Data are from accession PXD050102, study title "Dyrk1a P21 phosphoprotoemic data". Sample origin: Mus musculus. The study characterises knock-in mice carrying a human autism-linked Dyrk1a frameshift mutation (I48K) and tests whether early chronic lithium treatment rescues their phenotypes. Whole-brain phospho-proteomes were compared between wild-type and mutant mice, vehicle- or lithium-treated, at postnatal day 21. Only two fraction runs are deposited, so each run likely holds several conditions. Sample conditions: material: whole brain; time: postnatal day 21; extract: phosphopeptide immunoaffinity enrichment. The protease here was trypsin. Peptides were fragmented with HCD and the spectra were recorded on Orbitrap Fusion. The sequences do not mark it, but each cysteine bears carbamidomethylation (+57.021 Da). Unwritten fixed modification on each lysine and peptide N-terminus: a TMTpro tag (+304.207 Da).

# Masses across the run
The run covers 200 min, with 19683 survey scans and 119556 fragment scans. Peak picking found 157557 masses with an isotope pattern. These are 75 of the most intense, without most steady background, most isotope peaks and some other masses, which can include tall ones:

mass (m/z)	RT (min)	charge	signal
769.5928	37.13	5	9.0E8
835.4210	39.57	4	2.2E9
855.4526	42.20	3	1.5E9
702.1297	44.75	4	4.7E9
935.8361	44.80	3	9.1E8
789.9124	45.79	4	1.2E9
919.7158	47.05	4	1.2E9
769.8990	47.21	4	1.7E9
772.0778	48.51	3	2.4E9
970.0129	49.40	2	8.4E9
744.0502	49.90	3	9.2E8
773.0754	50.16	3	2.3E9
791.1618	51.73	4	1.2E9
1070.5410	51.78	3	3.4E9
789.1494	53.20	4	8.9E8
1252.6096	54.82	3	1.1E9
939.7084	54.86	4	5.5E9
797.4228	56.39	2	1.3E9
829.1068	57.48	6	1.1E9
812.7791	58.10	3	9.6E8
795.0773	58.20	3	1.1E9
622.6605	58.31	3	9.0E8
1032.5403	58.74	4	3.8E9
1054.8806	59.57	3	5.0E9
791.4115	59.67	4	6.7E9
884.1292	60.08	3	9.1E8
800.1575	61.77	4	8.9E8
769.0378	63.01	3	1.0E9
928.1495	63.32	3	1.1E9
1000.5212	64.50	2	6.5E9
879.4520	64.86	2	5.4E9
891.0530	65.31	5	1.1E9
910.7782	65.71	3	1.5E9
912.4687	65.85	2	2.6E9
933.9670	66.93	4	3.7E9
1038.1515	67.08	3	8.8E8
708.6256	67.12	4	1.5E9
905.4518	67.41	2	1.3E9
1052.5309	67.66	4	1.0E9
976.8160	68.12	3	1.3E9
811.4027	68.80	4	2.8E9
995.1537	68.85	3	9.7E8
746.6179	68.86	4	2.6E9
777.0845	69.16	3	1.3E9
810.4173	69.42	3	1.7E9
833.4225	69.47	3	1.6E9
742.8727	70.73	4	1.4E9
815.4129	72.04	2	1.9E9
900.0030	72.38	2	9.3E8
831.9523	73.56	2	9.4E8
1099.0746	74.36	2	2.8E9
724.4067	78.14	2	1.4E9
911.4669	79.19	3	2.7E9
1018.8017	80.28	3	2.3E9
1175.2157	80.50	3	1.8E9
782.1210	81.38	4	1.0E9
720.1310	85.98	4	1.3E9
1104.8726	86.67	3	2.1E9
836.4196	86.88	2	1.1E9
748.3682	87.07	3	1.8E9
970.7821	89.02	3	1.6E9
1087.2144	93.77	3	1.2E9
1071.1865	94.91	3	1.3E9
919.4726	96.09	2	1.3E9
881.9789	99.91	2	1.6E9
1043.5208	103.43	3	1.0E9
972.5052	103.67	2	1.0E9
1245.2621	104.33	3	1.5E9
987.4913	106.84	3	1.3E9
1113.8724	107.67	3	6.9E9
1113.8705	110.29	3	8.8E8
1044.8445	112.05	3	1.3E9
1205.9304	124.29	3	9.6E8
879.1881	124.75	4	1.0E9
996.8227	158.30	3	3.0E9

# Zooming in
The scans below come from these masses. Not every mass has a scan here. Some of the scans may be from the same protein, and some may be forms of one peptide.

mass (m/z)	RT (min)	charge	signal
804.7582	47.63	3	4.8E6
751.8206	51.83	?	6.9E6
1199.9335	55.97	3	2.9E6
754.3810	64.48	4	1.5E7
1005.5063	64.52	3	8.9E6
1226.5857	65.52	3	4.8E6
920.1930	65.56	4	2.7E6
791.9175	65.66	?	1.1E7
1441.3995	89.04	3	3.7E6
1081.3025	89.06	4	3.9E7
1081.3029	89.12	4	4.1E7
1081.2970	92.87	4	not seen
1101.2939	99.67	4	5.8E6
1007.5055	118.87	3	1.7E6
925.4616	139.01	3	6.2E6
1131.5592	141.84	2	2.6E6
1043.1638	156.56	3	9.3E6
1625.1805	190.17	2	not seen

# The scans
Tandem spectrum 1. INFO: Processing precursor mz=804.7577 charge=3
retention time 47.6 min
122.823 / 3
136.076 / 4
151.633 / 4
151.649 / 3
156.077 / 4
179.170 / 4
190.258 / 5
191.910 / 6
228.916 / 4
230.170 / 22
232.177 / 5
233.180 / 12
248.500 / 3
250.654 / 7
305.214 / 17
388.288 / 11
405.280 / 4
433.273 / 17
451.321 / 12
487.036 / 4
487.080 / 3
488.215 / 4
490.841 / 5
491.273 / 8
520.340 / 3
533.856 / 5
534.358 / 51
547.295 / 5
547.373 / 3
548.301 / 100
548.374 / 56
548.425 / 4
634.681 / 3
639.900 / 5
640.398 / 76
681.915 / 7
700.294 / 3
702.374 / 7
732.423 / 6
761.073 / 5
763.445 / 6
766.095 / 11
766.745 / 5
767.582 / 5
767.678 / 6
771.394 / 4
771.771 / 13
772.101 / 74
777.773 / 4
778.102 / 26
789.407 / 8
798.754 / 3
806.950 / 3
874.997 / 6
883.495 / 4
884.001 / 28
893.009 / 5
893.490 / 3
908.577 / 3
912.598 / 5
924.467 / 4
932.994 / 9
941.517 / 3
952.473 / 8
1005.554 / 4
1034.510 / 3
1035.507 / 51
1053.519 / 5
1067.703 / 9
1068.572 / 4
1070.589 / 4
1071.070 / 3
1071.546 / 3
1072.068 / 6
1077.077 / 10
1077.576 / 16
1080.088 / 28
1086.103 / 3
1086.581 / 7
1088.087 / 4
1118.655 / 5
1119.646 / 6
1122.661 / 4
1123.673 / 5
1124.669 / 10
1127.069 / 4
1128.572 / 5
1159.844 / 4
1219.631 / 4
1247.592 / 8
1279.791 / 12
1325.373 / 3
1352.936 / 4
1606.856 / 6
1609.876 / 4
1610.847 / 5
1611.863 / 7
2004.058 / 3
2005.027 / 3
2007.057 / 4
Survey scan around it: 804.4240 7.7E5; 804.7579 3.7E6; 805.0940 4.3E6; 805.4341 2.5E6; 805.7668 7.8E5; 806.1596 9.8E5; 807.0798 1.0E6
Sequence: QDPGSYT[+79.9663]PDSKPK
Confidence in the match: very high, 99%
Could also be: n/a
Ion assignments: imm(Y) (136.076) | whole tag (305.214) | a1 (405.280) | b1 (433.273) | y1 (451.321) | y3++ (490.841) | internal-SK (520.340) | y4++ (534.358) | b2 (548.301) | y2 (548.374) | y6++ (640.398) | y7-H3PO4++ (681.915) | b4 (702.374) | internal-PDSK (732.423) | y8-H3PO4++ (763.445) | b5-H2O (771.394) | parent-H3PO4+++ (772.101) | b5 (789.407) | parent-H2O+++ (798.754) | y11-H3PO4++ (884.001) | y11-NH3++ (924.467) | y11++ (932.994) | y12-H3PO4++ (941.517) | b6 (952.473) | b7-H3PO4 (1035.507) | y4 (1067.703) | b9-H3PO4 (1247.592) | y6 (1279.791) | y8-NH3 (1606.856)

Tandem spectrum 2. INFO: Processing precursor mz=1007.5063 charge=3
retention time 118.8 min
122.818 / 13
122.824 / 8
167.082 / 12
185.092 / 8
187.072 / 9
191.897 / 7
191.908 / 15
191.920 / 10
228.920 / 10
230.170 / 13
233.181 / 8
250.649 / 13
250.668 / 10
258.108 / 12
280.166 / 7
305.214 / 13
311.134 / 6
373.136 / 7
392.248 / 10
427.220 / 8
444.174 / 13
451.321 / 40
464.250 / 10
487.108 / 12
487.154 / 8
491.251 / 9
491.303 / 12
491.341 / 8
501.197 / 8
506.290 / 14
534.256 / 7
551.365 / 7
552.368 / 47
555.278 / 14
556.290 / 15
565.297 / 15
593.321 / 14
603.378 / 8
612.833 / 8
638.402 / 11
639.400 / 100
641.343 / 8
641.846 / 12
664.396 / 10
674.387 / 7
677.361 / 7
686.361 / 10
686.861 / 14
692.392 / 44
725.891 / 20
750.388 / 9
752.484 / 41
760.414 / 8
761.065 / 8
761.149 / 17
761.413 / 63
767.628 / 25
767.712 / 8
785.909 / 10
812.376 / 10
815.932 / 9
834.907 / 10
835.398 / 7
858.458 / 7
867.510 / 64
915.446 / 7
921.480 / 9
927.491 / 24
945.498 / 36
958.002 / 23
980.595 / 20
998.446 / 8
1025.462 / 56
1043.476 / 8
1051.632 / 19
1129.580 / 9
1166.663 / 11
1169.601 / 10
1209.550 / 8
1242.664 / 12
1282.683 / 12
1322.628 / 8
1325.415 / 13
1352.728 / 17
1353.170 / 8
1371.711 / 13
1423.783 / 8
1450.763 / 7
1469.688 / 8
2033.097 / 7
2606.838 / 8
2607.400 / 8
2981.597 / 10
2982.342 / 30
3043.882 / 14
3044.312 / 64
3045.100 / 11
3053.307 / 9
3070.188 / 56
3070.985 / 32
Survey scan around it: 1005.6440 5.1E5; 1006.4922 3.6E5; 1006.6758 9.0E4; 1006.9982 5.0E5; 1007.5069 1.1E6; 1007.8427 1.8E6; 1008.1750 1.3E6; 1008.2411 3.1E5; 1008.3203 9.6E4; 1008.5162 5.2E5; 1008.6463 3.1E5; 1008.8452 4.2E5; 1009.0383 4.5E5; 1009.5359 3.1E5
Sequence: SNSVS[+79.9663]PSPSLEQADADALDISTK
Confidence in the match: very high, 98%
Could also be: n/a
Ion assignments: internal-PS-H2O (167.082) | internal-PS (185.092) | internal-AD (187.072) | internal-EQ (258.108) | whole tag (305.214) | internal-ADAD (373.136) | b1 (392.248) | internal-PSLE (427.220) | internal-EQAD (444.174) | y1 (451.321) | b2 (506.290) | y2 (552.368) | internal-PSLEQ (555.278) | b3 (593.321) | y3 (639.400) | a4 (664.396) | b4-H2O (674.387) | b4 (692.392) | y4 (752.484) | b5-H3PO4 (761.413) | b6-H3PO4 (858.458) | y5 (867.510) | b7-H3PO4 (945.498) | y6 (980.595) | b7-H2O (1025.462) | b7 (1043.476) | y7 (1051.632) | b9-H3PO4 (1129.580) | y8 (1166.663) | b9-H2O (1209.550) | b10-H3PO4 (1242.664) | b10-H2O (1322.628) | y10 (1352.728) | b11-H3PO4 (1371.711) | b11 (1469.688)

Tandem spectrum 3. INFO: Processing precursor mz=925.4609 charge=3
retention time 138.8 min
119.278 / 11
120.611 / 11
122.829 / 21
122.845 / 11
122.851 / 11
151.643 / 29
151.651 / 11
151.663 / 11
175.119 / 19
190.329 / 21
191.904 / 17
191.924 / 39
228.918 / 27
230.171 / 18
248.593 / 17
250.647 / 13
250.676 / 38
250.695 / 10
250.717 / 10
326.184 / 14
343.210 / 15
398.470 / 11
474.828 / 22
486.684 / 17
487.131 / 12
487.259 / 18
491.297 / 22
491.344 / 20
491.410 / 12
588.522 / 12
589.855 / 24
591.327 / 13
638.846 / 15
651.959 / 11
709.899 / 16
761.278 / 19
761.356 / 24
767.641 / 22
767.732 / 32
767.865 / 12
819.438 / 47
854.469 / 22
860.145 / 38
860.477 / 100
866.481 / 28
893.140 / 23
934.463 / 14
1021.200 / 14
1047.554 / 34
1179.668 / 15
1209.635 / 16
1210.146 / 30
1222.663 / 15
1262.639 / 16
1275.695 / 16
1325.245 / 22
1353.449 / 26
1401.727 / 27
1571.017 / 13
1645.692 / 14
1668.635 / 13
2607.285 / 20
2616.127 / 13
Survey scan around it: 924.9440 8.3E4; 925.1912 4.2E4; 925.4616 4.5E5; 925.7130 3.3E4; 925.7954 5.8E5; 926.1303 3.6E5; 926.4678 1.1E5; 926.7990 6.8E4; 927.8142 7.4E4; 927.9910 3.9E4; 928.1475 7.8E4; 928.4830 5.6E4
Sequence: KGSIS[+79.9663]DGS[+79.9663]NILDEVTFPAR
Confidence in the match: low, 45%
Could also be: KGS[+79.9663]ISDGS[+79.9663]NILDEVTFPAR (low, 40%)
Ion assignments, taking the likeliest candidate: y1 (175.119) | y3-NH3 (326.184) | y3 (343.210) | b6-H3PO4++ (589.855) | y5 (591.327) | b6++ (638.846) | y7 (819.438) | y8 (934.463) | y9 (1047.554)

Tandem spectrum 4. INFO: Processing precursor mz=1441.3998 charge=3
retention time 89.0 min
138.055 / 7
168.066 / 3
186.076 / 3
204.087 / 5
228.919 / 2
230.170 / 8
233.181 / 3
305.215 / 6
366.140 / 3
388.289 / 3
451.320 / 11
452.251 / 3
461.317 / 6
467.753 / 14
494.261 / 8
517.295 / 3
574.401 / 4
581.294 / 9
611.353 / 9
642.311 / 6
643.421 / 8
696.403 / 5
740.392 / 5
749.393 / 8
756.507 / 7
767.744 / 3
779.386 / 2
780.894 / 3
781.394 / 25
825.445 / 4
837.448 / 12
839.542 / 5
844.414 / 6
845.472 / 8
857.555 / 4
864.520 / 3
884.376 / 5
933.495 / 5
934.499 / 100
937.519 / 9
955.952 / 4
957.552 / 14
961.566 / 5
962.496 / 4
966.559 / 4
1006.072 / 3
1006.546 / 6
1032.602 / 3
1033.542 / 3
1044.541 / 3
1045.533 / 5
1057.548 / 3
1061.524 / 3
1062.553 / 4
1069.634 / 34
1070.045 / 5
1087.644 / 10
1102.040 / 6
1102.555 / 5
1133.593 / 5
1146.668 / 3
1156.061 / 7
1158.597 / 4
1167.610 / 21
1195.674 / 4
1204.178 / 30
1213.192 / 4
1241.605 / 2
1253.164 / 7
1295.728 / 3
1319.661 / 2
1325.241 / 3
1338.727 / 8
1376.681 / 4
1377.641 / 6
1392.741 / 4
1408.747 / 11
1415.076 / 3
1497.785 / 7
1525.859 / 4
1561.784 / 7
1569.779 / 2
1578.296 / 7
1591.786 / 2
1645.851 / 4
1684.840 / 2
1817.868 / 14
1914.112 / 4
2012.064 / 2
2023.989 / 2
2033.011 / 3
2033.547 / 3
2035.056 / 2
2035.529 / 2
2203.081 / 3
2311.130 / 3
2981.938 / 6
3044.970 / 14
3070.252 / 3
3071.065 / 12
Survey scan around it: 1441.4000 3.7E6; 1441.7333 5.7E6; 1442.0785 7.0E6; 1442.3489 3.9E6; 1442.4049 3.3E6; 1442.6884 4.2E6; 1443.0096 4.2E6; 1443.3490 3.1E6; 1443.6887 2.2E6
Sequence: RLS[+79.9663]LTPDPEKGEPPALDPESQGGEAQPPECK
Confidence in the match: high, 85%
Could also be: RLSLT[+79.9663]PDPEKGEPPALDPESQGGEAQPPECK (very low, 10%)
Ion assignments, taking the likeliest candidate: whole tag (305.215) | y1 (451.320) | b1 (461.317) | y5++ (467.753) | internal-PPALD (494.261) | b2 (574.401) | y2 (611.353) | b3-H3PO4 (643.421) | y3 (740.392) | b4-H3PO4 (756.507) | y4 (837.448) | internal-PEKGE (845.472) | b5-H3PO4 (857.555) | b10-H3PO4++ (864.520) | b11-NH3++ (933.495) | y5 (934.499) | b5-H2O (937.519) | b12-H3PO4++ (957.552) | b13-H3PO4++ (1006.072) | b12++ (1006.546) | y6-H2O (1044.541) | y6-NH3 (1045.533) | y6 (1062.553) | b7-H3PO4 (1069.634) | y7 (1133.593) | b16-H3PO4++ (1146.668) | y19++ (1156.061) | b7 (1167.610) | b17-H3PO4++ (1204.178) | b17++ (1253.164) | b9-H3PO4 (1295.728) | y9 (1319.661) | y10 (1376.681) | parent-H3PO4+++ (1408.747) | y24-NH3++ (1569.779) | y24++ (1578.296) | y12 (1591.786) | b26-H3PO4++ (1645.851) | y14 (1817.868) | b12-H3PO4 (1914.112) | b12 (2012.064) | y19 (2311.130)

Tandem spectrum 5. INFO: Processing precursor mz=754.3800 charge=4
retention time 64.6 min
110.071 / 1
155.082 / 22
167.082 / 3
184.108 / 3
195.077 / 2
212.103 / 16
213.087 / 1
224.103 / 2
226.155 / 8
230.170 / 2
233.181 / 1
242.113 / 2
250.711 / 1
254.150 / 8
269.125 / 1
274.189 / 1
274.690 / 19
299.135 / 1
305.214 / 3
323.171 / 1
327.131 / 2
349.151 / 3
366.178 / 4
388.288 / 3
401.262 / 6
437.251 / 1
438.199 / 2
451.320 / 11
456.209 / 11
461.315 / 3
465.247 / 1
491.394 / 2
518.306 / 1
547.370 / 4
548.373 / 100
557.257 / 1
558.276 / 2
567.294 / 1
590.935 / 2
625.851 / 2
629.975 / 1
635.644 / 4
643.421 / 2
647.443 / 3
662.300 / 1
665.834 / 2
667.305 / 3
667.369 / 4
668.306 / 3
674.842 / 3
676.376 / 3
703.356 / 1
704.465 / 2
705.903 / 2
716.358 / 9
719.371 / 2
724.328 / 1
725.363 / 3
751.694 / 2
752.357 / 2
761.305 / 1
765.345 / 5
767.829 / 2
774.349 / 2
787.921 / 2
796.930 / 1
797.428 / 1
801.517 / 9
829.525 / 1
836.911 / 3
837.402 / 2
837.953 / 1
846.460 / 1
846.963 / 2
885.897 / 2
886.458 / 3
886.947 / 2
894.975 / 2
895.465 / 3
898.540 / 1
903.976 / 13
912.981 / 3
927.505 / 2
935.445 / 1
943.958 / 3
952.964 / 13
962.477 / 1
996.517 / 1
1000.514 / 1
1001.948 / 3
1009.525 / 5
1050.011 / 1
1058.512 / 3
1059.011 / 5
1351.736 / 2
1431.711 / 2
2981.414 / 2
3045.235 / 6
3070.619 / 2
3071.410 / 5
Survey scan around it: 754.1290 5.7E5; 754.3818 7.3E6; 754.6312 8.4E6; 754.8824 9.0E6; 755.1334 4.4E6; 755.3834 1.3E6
Sequence: RLS[+79.9663]SVS[+79.9663]HSQTPGSVDPNPGVPK
Confidence in the match: moderate, 65%
Could also be: RLSS[+79.9663]VS[+79.9663]HSQTPGSVDPNPGVPK (very low, 30%)
Ion assignments, taking the likeliest candidate: imm(H) (110.071) | internal-PG (155.082) | internal-PN-CO (184.108) | internal-PN (212.103) | internal-DP (213.087) | internal-PGS-H2O (224.103) | internal-PGS (242.113) | internal-PGV (254.150) | internal-NPG (269.125) | y2++ (274.690) | whole tag (305.214) | internal-DPN (327.131) | internal-PNPG (366.178) | y5++ (401.262) | y1 (451.320) | internal-PGSVD (456.209) | b1 (461.315) | internal-PNPGV (465.247) | y2 (548.373) | b7-H3PO4++ (567.294) | b3-H3PO4 (643.421) | y3 (647.443) | b15+++ (668.306) | b9-H3PO4++ (674.842) | y4 (704.465) | b10-H3PO4++ (725.363) | b10-H2O++ (765.345) | b10++ (774.349) | y5 (801.517) | b5-H3PO4 (829.525) | b13-H2O++ (885.897) | y6-NH3 (898.540) | b5 (927.505) | b15-H3PO4++ (952.964) | b6-H3PO4 (996.517) | b15++ (1001.948) | b17-H3PO4++ (1058.512) | b17-H3PO4++ isotope (1059.011)

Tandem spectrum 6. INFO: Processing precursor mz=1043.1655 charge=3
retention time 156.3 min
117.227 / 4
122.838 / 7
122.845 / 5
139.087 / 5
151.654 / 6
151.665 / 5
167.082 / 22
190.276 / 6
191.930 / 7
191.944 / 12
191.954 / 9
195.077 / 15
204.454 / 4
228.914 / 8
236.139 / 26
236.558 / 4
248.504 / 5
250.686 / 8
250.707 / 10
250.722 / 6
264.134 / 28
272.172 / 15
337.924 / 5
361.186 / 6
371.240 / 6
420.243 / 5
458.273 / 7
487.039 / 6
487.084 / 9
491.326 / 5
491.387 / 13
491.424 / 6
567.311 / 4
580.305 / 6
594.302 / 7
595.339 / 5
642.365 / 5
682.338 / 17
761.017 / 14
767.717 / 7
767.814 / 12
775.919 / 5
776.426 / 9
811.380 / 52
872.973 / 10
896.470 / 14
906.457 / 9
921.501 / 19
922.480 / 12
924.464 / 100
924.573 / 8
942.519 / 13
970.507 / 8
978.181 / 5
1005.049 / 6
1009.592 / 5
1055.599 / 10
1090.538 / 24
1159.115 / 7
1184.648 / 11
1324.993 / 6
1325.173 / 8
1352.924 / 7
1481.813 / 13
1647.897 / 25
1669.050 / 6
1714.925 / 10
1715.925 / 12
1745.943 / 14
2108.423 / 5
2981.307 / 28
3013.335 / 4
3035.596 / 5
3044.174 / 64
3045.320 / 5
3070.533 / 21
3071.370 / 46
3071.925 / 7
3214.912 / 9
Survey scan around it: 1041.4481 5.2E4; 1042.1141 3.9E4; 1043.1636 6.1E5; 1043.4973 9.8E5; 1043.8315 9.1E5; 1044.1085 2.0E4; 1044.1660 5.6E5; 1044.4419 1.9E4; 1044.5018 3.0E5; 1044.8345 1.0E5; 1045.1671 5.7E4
Sequence: DFDELPS[+79.9663]PPPS[+79.9663]PTVEISFLHSVPR
Confidence in the match: very high, 99%
Could also be: n/a
Ion assignments: y2 (272.172) | y3 (371.240) | b1 (420.243) | y4 (458.273) | b2 (567.311) | y5 (595.339) | y11++ (642.365) | b3 (682.338) | y14-H3PO4++ (775.919) | b4 (811.380) | y16-H3PO4++ (872.973) | a5 (896.470) | b5-H2O (906.457) | y17-H3PO4++ (921.501) | b5 (924.464) | y8 (942.519) | y9 (1055.599) | b7-H3PO4 (1090.538) | y10 (1184.648) | y13 (1481.813) | y15-H3PO4 (1647.897)

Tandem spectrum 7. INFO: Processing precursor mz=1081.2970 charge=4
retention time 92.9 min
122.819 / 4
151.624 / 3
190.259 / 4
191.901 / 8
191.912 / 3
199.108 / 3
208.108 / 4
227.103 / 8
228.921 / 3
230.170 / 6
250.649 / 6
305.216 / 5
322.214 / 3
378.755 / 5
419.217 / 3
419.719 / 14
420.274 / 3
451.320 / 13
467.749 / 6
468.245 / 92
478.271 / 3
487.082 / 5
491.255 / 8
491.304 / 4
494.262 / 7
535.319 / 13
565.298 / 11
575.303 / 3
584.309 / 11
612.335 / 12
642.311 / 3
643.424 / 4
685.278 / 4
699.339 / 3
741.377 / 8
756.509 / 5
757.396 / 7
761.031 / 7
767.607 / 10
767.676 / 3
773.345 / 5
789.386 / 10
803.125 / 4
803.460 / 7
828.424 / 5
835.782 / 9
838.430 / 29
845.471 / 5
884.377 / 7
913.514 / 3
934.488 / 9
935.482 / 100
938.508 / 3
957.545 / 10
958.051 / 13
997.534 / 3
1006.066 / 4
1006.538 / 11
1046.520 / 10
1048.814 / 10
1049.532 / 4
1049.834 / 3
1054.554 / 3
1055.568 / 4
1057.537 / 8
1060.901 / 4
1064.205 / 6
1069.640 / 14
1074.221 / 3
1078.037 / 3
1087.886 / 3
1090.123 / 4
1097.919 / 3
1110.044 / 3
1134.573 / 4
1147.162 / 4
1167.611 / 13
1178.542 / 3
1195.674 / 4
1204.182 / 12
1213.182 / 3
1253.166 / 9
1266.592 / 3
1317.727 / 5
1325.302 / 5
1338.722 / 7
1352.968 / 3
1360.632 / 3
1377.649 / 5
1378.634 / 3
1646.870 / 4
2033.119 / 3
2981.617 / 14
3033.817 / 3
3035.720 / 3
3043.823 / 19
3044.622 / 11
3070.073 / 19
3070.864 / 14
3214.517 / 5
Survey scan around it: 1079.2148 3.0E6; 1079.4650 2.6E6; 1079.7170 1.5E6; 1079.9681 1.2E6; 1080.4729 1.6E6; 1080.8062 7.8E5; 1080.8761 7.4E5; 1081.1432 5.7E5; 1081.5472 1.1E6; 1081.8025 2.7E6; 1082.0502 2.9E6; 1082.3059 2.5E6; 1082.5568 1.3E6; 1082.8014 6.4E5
The same neutral mass as scan 4, at another charge, but 4 min later. Shared peaks include that scan's b7, b12++, b17++, y1, y5 and y5++.
Sequence: RLS[+79.9663]LTPDPEKGEPPALDPESQGGEAQPPECK
Confidence in the match: high, 85%
Could also be: none of these (very low, 15%)
Ion assignments: whole tag (305.216) | b3-H3PO4++ (322.214) | b4-H3PO4++ (378.755) | y1 (451.320) | y5++ (467.749) | b5++ (478.271) | internal-PPALD (494.262) | b7-H3PO4++ (535.319) | b7-H2O++ (575.303) | b7++ (584.309) | b3-H3PO4 (643.424) | b4-H3PO4 (756.509) | b17+++ (835.782) | internal-PEKGE (845.471) | b10++ (913.514) | y5 (934.488) | b5-NH3 (938.508) | b12-H3PO4++ (957.545) | b12-H3PO4++ isotope (958.051) | b12-H2O++ (997.534) | b13-H3PO4++ (1006.066) | b12++ (1006.538) | b7-H3PO4 (1069.640) | b15-H3PO4++ (1090.123) | b7 (1167.611) | b16++ (1195.674) | b17-H3PO4++ (1204.182) | b17++ (1253.166)

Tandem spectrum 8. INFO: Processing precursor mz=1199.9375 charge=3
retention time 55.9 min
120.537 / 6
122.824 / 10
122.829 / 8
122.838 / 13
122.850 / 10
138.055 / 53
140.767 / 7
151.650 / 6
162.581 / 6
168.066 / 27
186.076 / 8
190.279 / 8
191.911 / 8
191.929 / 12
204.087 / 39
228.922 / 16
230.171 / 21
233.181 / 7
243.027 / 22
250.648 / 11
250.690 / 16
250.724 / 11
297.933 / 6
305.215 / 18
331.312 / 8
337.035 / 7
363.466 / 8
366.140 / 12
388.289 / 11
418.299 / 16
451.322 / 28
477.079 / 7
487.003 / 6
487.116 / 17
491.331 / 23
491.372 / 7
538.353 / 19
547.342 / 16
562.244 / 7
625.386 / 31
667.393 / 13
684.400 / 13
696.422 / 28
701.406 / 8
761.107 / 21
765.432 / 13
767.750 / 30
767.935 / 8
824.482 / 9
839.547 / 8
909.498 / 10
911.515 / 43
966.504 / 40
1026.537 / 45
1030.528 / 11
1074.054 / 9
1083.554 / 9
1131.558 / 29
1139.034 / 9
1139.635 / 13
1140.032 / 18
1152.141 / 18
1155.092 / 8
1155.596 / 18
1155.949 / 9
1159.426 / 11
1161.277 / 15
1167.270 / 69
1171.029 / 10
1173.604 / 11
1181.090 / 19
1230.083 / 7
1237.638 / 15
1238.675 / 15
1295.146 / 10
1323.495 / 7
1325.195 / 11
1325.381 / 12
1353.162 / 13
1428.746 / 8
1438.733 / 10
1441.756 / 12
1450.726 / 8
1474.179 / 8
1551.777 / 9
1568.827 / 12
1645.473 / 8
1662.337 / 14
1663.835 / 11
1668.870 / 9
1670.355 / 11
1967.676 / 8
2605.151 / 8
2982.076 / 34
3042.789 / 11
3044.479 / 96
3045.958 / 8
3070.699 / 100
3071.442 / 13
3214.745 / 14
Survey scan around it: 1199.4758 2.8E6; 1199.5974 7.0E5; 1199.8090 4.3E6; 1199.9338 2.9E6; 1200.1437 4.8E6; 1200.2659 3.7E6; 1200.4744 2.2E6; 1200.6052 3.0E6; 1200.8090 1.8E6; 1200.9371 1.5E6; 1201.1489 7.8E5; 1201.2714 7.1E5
Sequence: LEHSKES[+79.9663]QESADQSDVIDSQASSK
Confidence in the match: low, 50%
Could also be: LEHS[+79.9663]KESQESADQSDVIDSQASSK (low, 45%)
Ion assignments, taking the likeliest candidate: whole tag (305.215) | b1 (418.299) | y1 (451.322) | y2 (538.353) | b2 (547.342) | y3 (625.386) | b3 (684.400) | y4 (696.422) | b7-H3PO4++ (701.406) | b8-H3PO4++ (765.432) | y5 (824.482) | y6 (911.515) | b12-H3PO4++ (966.504) | y7 (1026.537) | b13-H3PO4++ (1030.528) | b14-H3PO4++ (1074.054) | b15-H3PO4++ (1131.558) | y8 (1139.635) | parent-H3PO4+++ (1167.270) | b16-H3PO4++ (1181.090) | b16++ (1230.083) | b17-H3PO4++ (1237.638) | b18-H3PO4++ (1295.146) | y12-NH3 (1551.777) | y12 (1568.827)

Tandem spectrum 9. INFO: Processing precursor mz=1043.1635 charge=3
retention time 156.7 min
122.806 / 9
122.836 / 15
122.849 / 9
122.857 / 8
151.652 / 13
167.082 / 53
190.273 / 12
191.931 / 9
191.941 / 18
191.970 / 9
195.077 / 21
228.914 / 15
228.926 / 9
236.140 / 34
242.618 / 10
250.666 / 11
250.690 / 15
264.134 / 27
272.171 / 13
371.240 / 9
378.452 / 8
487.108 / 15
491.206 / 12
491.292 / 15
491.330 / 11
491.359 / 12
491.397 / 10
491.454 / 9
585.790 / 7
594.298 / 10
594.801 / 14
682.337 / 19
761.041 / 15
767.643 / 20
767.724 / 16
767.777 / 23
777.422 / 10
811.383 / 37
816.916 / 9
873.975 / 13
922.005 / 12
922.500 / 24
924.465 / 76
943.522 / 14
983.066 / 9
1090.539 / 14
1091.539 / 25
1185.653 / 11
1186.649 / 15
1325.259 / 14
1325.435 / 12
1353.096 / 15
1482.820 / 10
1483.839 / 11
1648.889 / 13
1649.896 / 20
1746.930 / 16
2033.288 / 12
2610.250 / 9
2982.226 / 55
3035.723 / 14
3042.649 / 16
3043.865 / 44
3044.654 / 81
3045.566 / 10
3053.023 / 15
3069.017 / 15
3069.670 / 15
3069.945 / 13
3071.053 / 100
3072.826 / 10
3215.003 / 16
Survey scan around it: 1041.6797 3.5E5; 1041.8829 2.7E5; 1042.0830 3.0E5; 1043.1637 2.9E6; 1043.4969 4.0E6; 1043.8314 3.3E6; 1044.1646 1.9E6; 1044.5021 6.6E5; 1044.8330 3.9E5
Sequence: DFDELPS[+79.9663]PPPS[+79.9663]PTVEISFLHSVPR
Confidence in the match: low, 50%
Could also be: DFDELPS[+79.9663]PPPSPTVEIS[+79.9663]FLHSVPR (very low, 20%); DFDELPS[+79.9663]PPPSPT[+79.9663]VEISFLHSVPR (very low, 10%); DFDELPS[+79.9663]PPPSPTVEISFLHS[+79.9663]VPR (very low, 5%); none of these (very low, 15%)
Ion assignments, taking the likeliest candidate: y2 (272.171) | y3 (371.240) | b3 (682.337) | b4 (811.383) | b5 (924.465) | b7-H3PO4 (1090.539) | y23-H3PO4 (2610.250)

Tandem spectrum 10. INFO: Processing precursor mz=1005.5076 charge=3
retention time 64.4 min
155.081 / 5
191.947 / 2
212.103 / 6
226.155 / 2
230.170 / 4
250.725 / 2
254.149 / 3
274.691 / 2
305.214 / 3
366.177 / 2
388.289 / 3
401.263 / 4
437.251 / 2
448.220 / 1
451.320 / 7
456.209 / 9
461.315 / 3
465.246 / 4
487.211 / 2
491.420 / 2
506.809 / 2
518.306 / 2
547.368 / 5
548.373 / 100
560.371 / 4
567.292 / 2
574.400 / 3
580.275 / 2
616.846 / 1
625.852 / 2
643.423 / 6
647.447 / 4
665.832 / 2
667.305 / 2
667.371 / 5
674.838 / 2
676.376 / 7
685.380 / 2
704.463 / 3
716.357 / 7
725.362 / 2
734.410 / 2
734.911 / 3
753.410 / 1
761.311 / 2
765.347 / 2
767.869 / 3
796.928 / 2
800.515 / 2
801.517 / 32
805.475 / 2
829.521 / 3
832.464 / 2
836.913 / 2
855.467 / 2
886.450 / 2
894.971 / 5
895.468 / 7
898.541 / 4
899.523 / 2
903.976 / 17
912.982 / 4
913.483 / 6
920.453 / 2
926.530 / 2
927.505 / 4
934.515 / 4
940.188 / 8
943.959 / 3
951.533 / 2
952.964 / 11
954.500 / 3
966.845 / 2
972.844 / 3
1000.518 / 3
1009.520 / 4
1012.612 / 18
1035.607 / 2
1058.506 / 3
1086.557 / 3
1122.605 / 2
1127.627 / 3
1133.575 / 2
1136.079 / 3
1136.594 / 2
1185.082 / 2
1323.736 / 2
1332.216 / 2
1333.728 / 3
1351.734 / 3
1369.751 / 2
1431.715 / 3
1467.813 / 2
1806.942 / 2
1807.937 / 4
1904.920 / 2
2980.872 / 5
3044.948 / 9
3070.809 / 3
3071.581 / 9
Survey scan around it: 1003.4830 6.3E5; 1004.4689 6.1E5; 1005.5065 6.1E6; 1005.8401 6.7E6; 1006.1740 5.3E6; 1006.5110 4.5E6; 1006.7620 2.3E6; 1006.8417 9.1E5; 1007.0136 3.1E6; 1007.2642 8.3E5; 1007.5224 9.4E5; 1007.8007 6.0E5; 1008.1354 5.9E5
Sequence: RLS[+79.9663]SVS[+79.9663]HSQTPGSVDPNPGVPK
Confidence in the match: moderate, 80%
Could also be: RLSS[+79.9663]VS[+79.9663]HSQTPGSVDPNPGVPK (very low, 15%)
Ion assignments, taking the likeliest candidate: internal-PG (155.081) | internal-PN (212.103) | internal-PGV (254.149) | y2++ (274.691) | whole tag (305.214) | internal-PNPG (366.177) | y5++ (401.263) | y1 (451.320) | internal-PGSVD (456.209) | b1 (461.315) | internal-PNPGV (465.246) | y7++ (506.809) | y2 (548.373) | b7-H3PO4++ (567.292) | b2 (574.400) | b3-H3PO4 (643.423) | y3 (647.447) | b9-H3PO4++ (674.838) | y4 (704.463) | b10-H3PO4++ (725.362) | y12++ (734.410) | y12++ isotope (734.911) | b10-H2O++ (765.347) | y5 (801.517) | b5-H3PO4 (829.521) | y6-NH3 (898.541) | b5 (927.505) | b15-H3PO4++ (952.964) | parent-H3PO4+++ (972.844) | y7 (1012.612) | b17-H3PO4++ (1058.506) | b7-H3PO4 (1133.575) | b20-H3PO4++ (1185.082) | y12 (1467.813) | b15-H3PO4 (1904.920)

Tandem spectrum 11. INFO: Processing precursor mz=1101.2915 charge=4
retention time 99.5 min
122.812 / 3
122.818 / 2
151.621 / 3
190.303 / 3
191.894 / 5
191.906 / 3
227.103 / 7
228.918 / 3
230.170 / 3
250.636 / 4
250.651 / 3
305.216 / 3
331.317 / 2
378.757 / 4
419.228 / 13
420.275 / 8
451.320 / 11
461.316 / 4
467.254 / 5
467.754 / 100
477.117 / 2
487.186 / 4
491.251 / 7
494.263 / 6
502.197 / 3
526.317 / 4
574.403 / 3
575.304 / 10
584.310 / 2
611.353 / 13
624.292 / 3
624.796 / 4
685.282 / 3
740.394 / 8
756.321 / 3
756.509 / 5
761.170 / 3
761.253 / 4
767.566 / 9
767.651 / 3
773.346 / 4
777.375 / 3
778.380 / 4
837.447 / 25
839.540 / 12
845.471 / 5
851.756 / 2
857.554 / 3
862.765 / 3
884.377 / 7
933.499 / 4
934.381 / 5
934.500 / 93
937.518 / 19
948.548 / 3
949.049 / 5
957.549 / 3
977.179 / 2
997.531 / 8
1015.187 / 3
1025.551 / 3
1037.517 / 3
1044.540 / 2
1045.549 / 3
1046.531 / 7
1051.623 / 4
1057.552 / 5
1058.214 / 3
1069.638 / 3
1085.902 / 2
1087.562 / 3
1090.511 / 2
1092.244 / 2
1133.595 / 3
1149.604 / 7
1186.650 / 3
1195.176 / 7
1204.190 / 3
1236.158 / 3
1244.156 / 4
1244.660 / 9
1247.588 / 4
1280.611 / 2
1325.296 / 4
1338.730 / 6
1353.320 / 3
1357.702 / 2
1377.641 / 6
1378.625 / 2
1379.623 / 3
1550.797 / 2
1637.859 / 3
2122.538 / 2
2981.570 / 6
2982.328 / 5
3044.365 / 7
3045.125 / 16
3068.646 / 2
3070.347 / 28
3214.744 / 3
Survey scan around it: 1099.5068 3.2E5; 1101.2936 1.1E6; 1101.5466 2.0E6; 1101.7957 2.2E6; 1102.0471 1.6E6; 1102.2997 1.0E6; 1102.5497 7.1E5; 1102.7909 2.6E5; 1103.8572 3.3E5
Relative to scan 4, the neutral mass is about 79.96 Da heavier. Recurring here: that scan's b2, y1, y2, y3, y4, y5, y5++ and y7. Moved by the same mass, divided by the ion's charge: scan 4's b7 to 1247.588, b12++ to 1046.531.
Sequence: RLS[+79.9663]LT[+79.9663]PDPEKGEPPALDPESQGGEAQPPECK
Confidence in the match: very high, 99%
Could also be: n/a
Ion assignments: internal-PE (227.103) | whole tag (305.216) | b4-H3PO4++ (378.757) | y4++ (419.228) | y1 (451.320) | b1 (461.316) | y5++ (467.754) | internal-PPALD (494.263) | b2 (574.403) | b7-H3PO4++ (575.304) | y2 (611.353) | b7++ (624.292) | b7++ isotope (624.796) | y3 (740.394) | b4-H3PO4 (756.509) | y4 (837.447) | internal-PEKGE (845.471) | y5 (934.500) | b5-H3PO4 (937.518) | b12-H3PO4++ (997.531) | b12-H2O++ (1037.517) | y6-H2O (1044.540) | b12++ (1046.531) | y7 (1133.595) | b7-H3PO4 (1149.604) | b16-H3PO4++ (1186.650) | b17-H3PO4++ (1244.156) | b17-H3PO4++ isotope (1244.660) | b7 (1247.588)

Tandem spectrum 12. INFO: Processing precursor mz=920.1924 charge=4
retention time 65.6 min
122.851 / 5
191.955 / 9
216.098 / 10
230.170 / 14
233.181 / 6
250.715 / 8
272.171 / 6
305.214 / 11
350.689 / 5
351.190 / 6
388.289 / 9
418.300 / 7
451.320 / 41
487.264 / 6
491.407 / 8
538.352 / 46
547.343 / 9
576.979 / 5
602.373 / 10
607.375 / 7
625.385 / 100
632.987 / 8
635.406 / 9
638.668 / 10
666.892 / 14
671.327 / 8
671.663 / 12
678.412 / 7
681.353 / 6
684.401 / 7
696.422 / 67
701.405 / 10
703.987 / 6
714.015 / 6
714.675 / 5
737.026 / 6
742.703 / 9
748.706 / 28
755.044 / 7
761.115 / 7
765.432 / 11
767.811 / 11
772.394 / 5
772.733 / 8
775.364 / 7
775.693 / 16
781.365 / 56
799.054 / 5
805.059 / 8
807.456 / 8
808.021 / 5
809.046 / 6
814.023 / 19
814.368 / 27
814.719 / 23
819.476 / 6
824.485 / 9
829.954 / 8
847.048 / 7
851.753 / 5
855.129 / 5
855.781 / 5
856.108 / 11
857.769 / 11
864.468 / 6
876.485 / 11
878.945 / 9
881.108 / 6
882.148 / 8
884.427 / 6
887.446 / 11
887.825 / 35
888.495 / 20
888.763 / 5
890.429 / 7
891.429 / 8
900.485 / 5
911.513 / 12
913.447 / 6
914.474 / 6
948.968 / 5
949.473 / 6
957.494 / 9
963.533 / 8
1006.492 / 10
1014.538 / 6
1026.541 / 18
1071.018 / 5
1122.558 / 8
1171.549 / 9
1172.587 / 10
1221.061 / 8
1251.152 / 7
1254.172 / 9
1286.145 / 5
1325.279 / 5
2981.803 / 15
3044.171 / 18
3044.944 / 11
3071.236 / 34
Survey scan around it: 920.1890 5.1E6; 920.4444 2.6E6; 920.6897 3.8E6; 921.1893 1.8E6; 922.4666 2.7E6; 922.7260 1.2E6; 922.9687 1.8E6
Sequence: LEHSKES[+79.9663]QES[+79.9663]ADQSDVIDSQASSK
Confidence in the match: very high, 98%
Could also be: n/a
Ion assignments: internal-QS (216.098) | whole tag (305.214) | b1 (418.300) | y1 (451.320) | y2 (538.352) | b2 (547.343) | b5++ (602.373) | y3-H2O (607.375) | y3 (625.385) | b6++ (666.892) | y4-H2O (678.412) | b3 (684.401) | y4 (696.422) | b7-H3PO4++ (701.405) | b12+++ (703.987) | b8-H3PO4++ (765.432) | y5-NH3 (807.456) | b15+++ (814.023) | y5 (824.485) | b9-H3PO4++ (829.954) | b16+++ (847.048) | b9++ (878.945) | y6 (911.513) | b10-H3PO4++ (913.447) | b11-H3PO4++ (948.968) | b11-H3PO4++ isotope (949.473) | b12-H3PO4++ (1006.492) | y7 (1026.541) | b15-H3PO4++ (1171.549)

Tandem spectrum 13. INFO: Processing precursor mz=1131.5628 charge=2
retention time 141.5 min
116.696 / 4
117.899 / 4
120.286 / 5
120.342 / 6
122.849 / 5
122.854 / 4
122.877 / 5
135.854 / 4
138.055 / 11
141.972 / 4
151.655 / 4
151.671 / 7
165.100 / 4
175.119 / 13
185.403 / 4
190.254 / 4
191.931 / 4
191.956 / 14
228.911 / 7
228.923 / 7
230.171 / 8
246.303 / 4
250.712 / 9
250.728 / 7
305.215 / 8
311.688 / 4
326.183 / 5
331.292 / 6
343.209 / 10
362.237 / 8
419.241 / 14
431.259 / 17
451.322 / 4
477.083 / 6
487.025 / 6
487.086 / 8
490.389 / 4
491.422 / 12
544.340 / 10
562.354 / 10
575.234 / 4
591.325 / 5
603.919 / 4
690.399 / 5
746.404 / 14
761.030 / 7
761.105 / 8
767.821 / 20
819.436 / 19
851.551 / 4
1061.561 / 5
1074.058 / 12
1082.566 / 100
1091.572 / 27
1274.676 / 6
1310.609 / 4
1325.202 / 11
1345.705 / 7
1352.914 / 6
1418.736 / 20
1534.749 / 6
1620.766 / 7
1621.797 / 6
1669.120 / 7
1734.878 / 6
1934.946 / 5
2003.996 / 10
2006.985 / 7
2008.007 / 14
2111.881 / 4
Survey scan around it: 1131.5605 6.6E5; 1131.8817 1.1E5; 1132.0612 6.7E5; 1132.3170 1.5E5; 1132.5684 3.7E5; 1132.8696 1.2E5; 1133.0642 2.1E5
Sequence: GS[+79.9663]ISDGSNILDEVTFPAR
Confidence in the match: high, 85%
Could also be: GSIS[+79.9663]DGSNILDEVTFPAR (very low, 15%)
Ion assignments, taking the likeliest candidate: y1 (175.119) | whole tag (305.215) | y3-NH3 (326.183) | y3 (343.209) | b1 (362.237) | b2-H3PO4 (431.259) | b3-H3PO4 (544.340) | y5 (591.325) | y6 (690.399) | b5-H3PO4 (746.404) | y7 (819.436) | parent-H3PO4++ (1082.566) | y11 (1274.676) | b11-H3PO4 (1345.705) | y13 (1418.736)

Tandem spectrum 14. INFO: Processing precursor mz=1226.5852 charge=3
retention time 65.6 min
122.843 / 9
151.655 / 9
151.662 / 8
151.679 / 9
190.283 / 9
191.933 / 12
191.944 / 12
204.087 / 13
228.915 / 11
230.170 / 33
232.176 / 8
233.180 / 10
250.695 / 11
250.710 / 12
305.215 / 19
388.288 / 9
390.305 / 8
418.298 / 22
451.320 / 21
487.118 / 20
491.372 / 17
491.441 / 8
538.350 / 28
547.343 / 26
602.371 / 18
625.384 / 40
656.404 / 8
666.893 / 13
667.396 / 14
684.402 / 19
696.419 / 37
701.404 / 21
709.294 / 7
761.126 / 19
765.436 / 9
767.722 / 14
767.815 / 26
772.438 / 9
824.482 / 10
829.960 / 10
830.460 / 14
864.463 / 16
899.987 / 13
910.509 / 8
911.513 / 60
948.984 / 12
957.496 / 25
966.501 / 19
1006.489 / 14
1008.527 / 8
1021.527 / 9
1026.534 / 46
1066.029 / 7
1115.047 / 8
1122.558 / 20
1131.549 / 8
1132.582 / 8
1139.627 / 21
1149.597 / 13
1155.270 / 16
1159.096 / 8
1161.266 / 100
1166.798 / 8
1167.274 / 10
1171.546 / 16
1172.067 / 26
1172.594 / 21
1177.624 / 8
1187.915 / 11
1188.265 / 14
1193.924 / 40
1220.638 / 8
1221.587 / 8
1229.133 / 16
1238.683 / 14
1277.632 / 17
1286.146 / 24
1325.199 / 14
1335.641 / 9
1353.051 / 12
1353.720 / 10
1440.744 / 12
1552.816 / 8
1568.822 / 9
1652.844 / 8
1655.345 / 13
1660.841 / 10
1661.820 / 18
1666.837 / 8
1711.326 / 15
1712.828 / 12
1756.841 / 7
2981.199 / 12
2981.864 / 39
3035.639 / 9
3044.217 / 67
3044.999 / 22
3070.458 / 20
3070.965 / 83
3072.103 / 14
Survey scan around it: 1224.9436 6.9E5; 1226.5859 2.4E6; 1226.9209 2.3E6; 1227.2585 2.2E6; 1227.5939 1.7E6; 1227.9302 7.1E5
Same neutral mass as scan 12, in a different charge state and at about the same time. The peaks in common include scan 12's b6++, y1, y2, y3, y4, y5, y6 and y7.
Sequence: LEHSKES[+79.9663]QES[+79.9663]ADQSDVIDSQASSK
Confidence in the match: high, 95%
Could also be: n/a
Ion assignments: whole tag (305.215) | a1 (390.305) | b1 (418.298) | y1 (451.320) | y2 (538.350) | b2 (547.343) | b5++ (602.371) | y3 (625.384) | a3 (656.404) | b6++ (666.893) | b6++ isotope (667.396) | b3 (684.402) | y4 (696.419) | b7-H3PO4++ (701.404) | b8-H3PO4++ (765.436) | y5 (824.482) | b9-H3PO4++ (829.960) | b9-H3PO4++ isotope (830.460) | y6 (911.513) | b11-H3PO4++ (948.984) | b12-H3PO4++ (1006.489) | y7-H2O (1008.527) | y7 (1026.534) | y8 (1139.627) | b15-H3PO4++ (1171.546) | parent-H3PO4+++ (1193.924) | y9 (1238.683) | b17-H3PO4++ (1277.632) | y10 (1353.720) | y11 (1440.744) | y12 (1568.822) | y13-NH3 (1666.837)

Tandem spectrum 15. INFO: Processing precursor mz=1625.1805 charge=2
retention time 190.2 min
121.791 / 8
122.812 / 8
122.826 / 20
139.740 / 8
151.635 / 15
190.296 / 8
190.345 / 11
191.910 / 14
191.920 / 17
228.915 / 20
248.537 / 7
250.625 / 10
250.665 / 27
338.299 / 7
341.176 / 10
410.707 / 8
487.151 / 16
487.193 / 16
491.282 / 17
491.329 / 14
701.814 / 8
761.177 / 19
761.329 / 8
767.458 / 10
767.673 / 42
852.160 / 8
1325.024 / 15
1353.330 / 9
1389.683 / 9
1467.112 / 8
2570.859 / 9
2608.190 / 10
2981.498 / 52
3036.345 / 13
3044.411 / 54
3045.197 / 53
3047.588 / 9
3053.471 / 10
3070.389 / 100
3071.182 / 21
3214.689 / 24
Sequence: unassigned

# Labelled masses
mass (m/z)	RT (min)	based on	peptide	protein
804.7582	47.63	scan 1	QDPGSYT[+79.9663]PDSKPK	Mlc1
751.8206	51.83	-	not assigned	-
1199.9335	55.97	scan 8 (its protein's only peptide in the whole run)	LEHSKES[+79.9663]QESADQSDVIDSQASSK (site uncertain)	Spp1 (rests on one peptide)
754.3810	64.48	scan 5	RLS[+79.9663]SVS[+79.9663]HSQTPGSVDPNPGVPK (site uncertain)	Gpr165
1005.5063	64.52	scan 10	RLS[+79.9663]SVS[+79.9663]HSQTPGSVDPNPGVPK (site uncertain)	Gpr165
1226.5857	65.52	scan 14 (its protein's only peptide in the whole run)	LEHSKES[+79.9663]QES[+79.9663]ADQSDVIDSQASSK	Spp1 (rests on one peptide)
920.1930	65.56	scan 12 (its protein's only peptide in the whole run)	LEHSKES[+79.9663]QES[+79.9663]ADQSDVIDSQASSK	Spp1 (rests on one peptide)
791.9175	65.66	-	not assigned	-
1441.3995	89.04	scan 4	RLS[+79.9663]LTPDPEKGEPPALDPESQGGEAQPPECK (site uncertain)	Fkbp15
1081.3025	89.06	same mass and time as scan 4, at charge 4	RLS[+79.9663]LTPDPEKGEPPALDPESQGGEAQPPECK (site uncertain)	Fkbp15
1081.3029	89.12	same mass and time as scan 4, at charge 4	RLS[+79.9663]LTPDPEKGEPPALDPESQGGEAQPPECK (site uncertain)	Fkbp15
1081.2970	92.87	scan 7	RLS[+79.9663]LTPDPEKGEPPALDPESQGGEAQPPECK	Fkbp15
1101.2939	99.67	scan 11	RLS[+79.9663]LT[+79.9663]PDPEKGEPPALDPESQGGEAQPPECK	Fkbp15
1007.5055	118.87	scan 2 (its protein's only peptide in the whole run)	SNSVS[+79.9663]PSPSLEQADADALDISTK	Plekhd1 (rests on one peptide)
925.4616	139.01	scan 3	KGSIS[+79.9663]DGS[+79.9663]NILDEVTFPAR (site uncertain)	Mlc1
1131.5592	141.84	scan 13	GS[+79.9663]ISDGSNILDEVTFPAR (site uncertain)	Mlc1
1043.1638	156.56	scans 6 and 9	DFDELPS[+79.9663]PPPS[+79.9663]PTVEISFLHSVPR	Gpr165
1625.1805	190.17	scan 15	not assigned	-

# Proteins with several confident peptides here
- Scans 1, 3 and 13: 3 peptides of Membrane protein MLC1 (Mlc1, Q8VHK5). These scans cover residues 29-41 and 181-199 of its 382 residues.
- Scans 5, 6, 9 and 10: 2 peptides of G-protein coupled receptor 165 (Gpr165, Q3V3A3). These scans cover residues 404-425 and 431-454 of its 455 residues.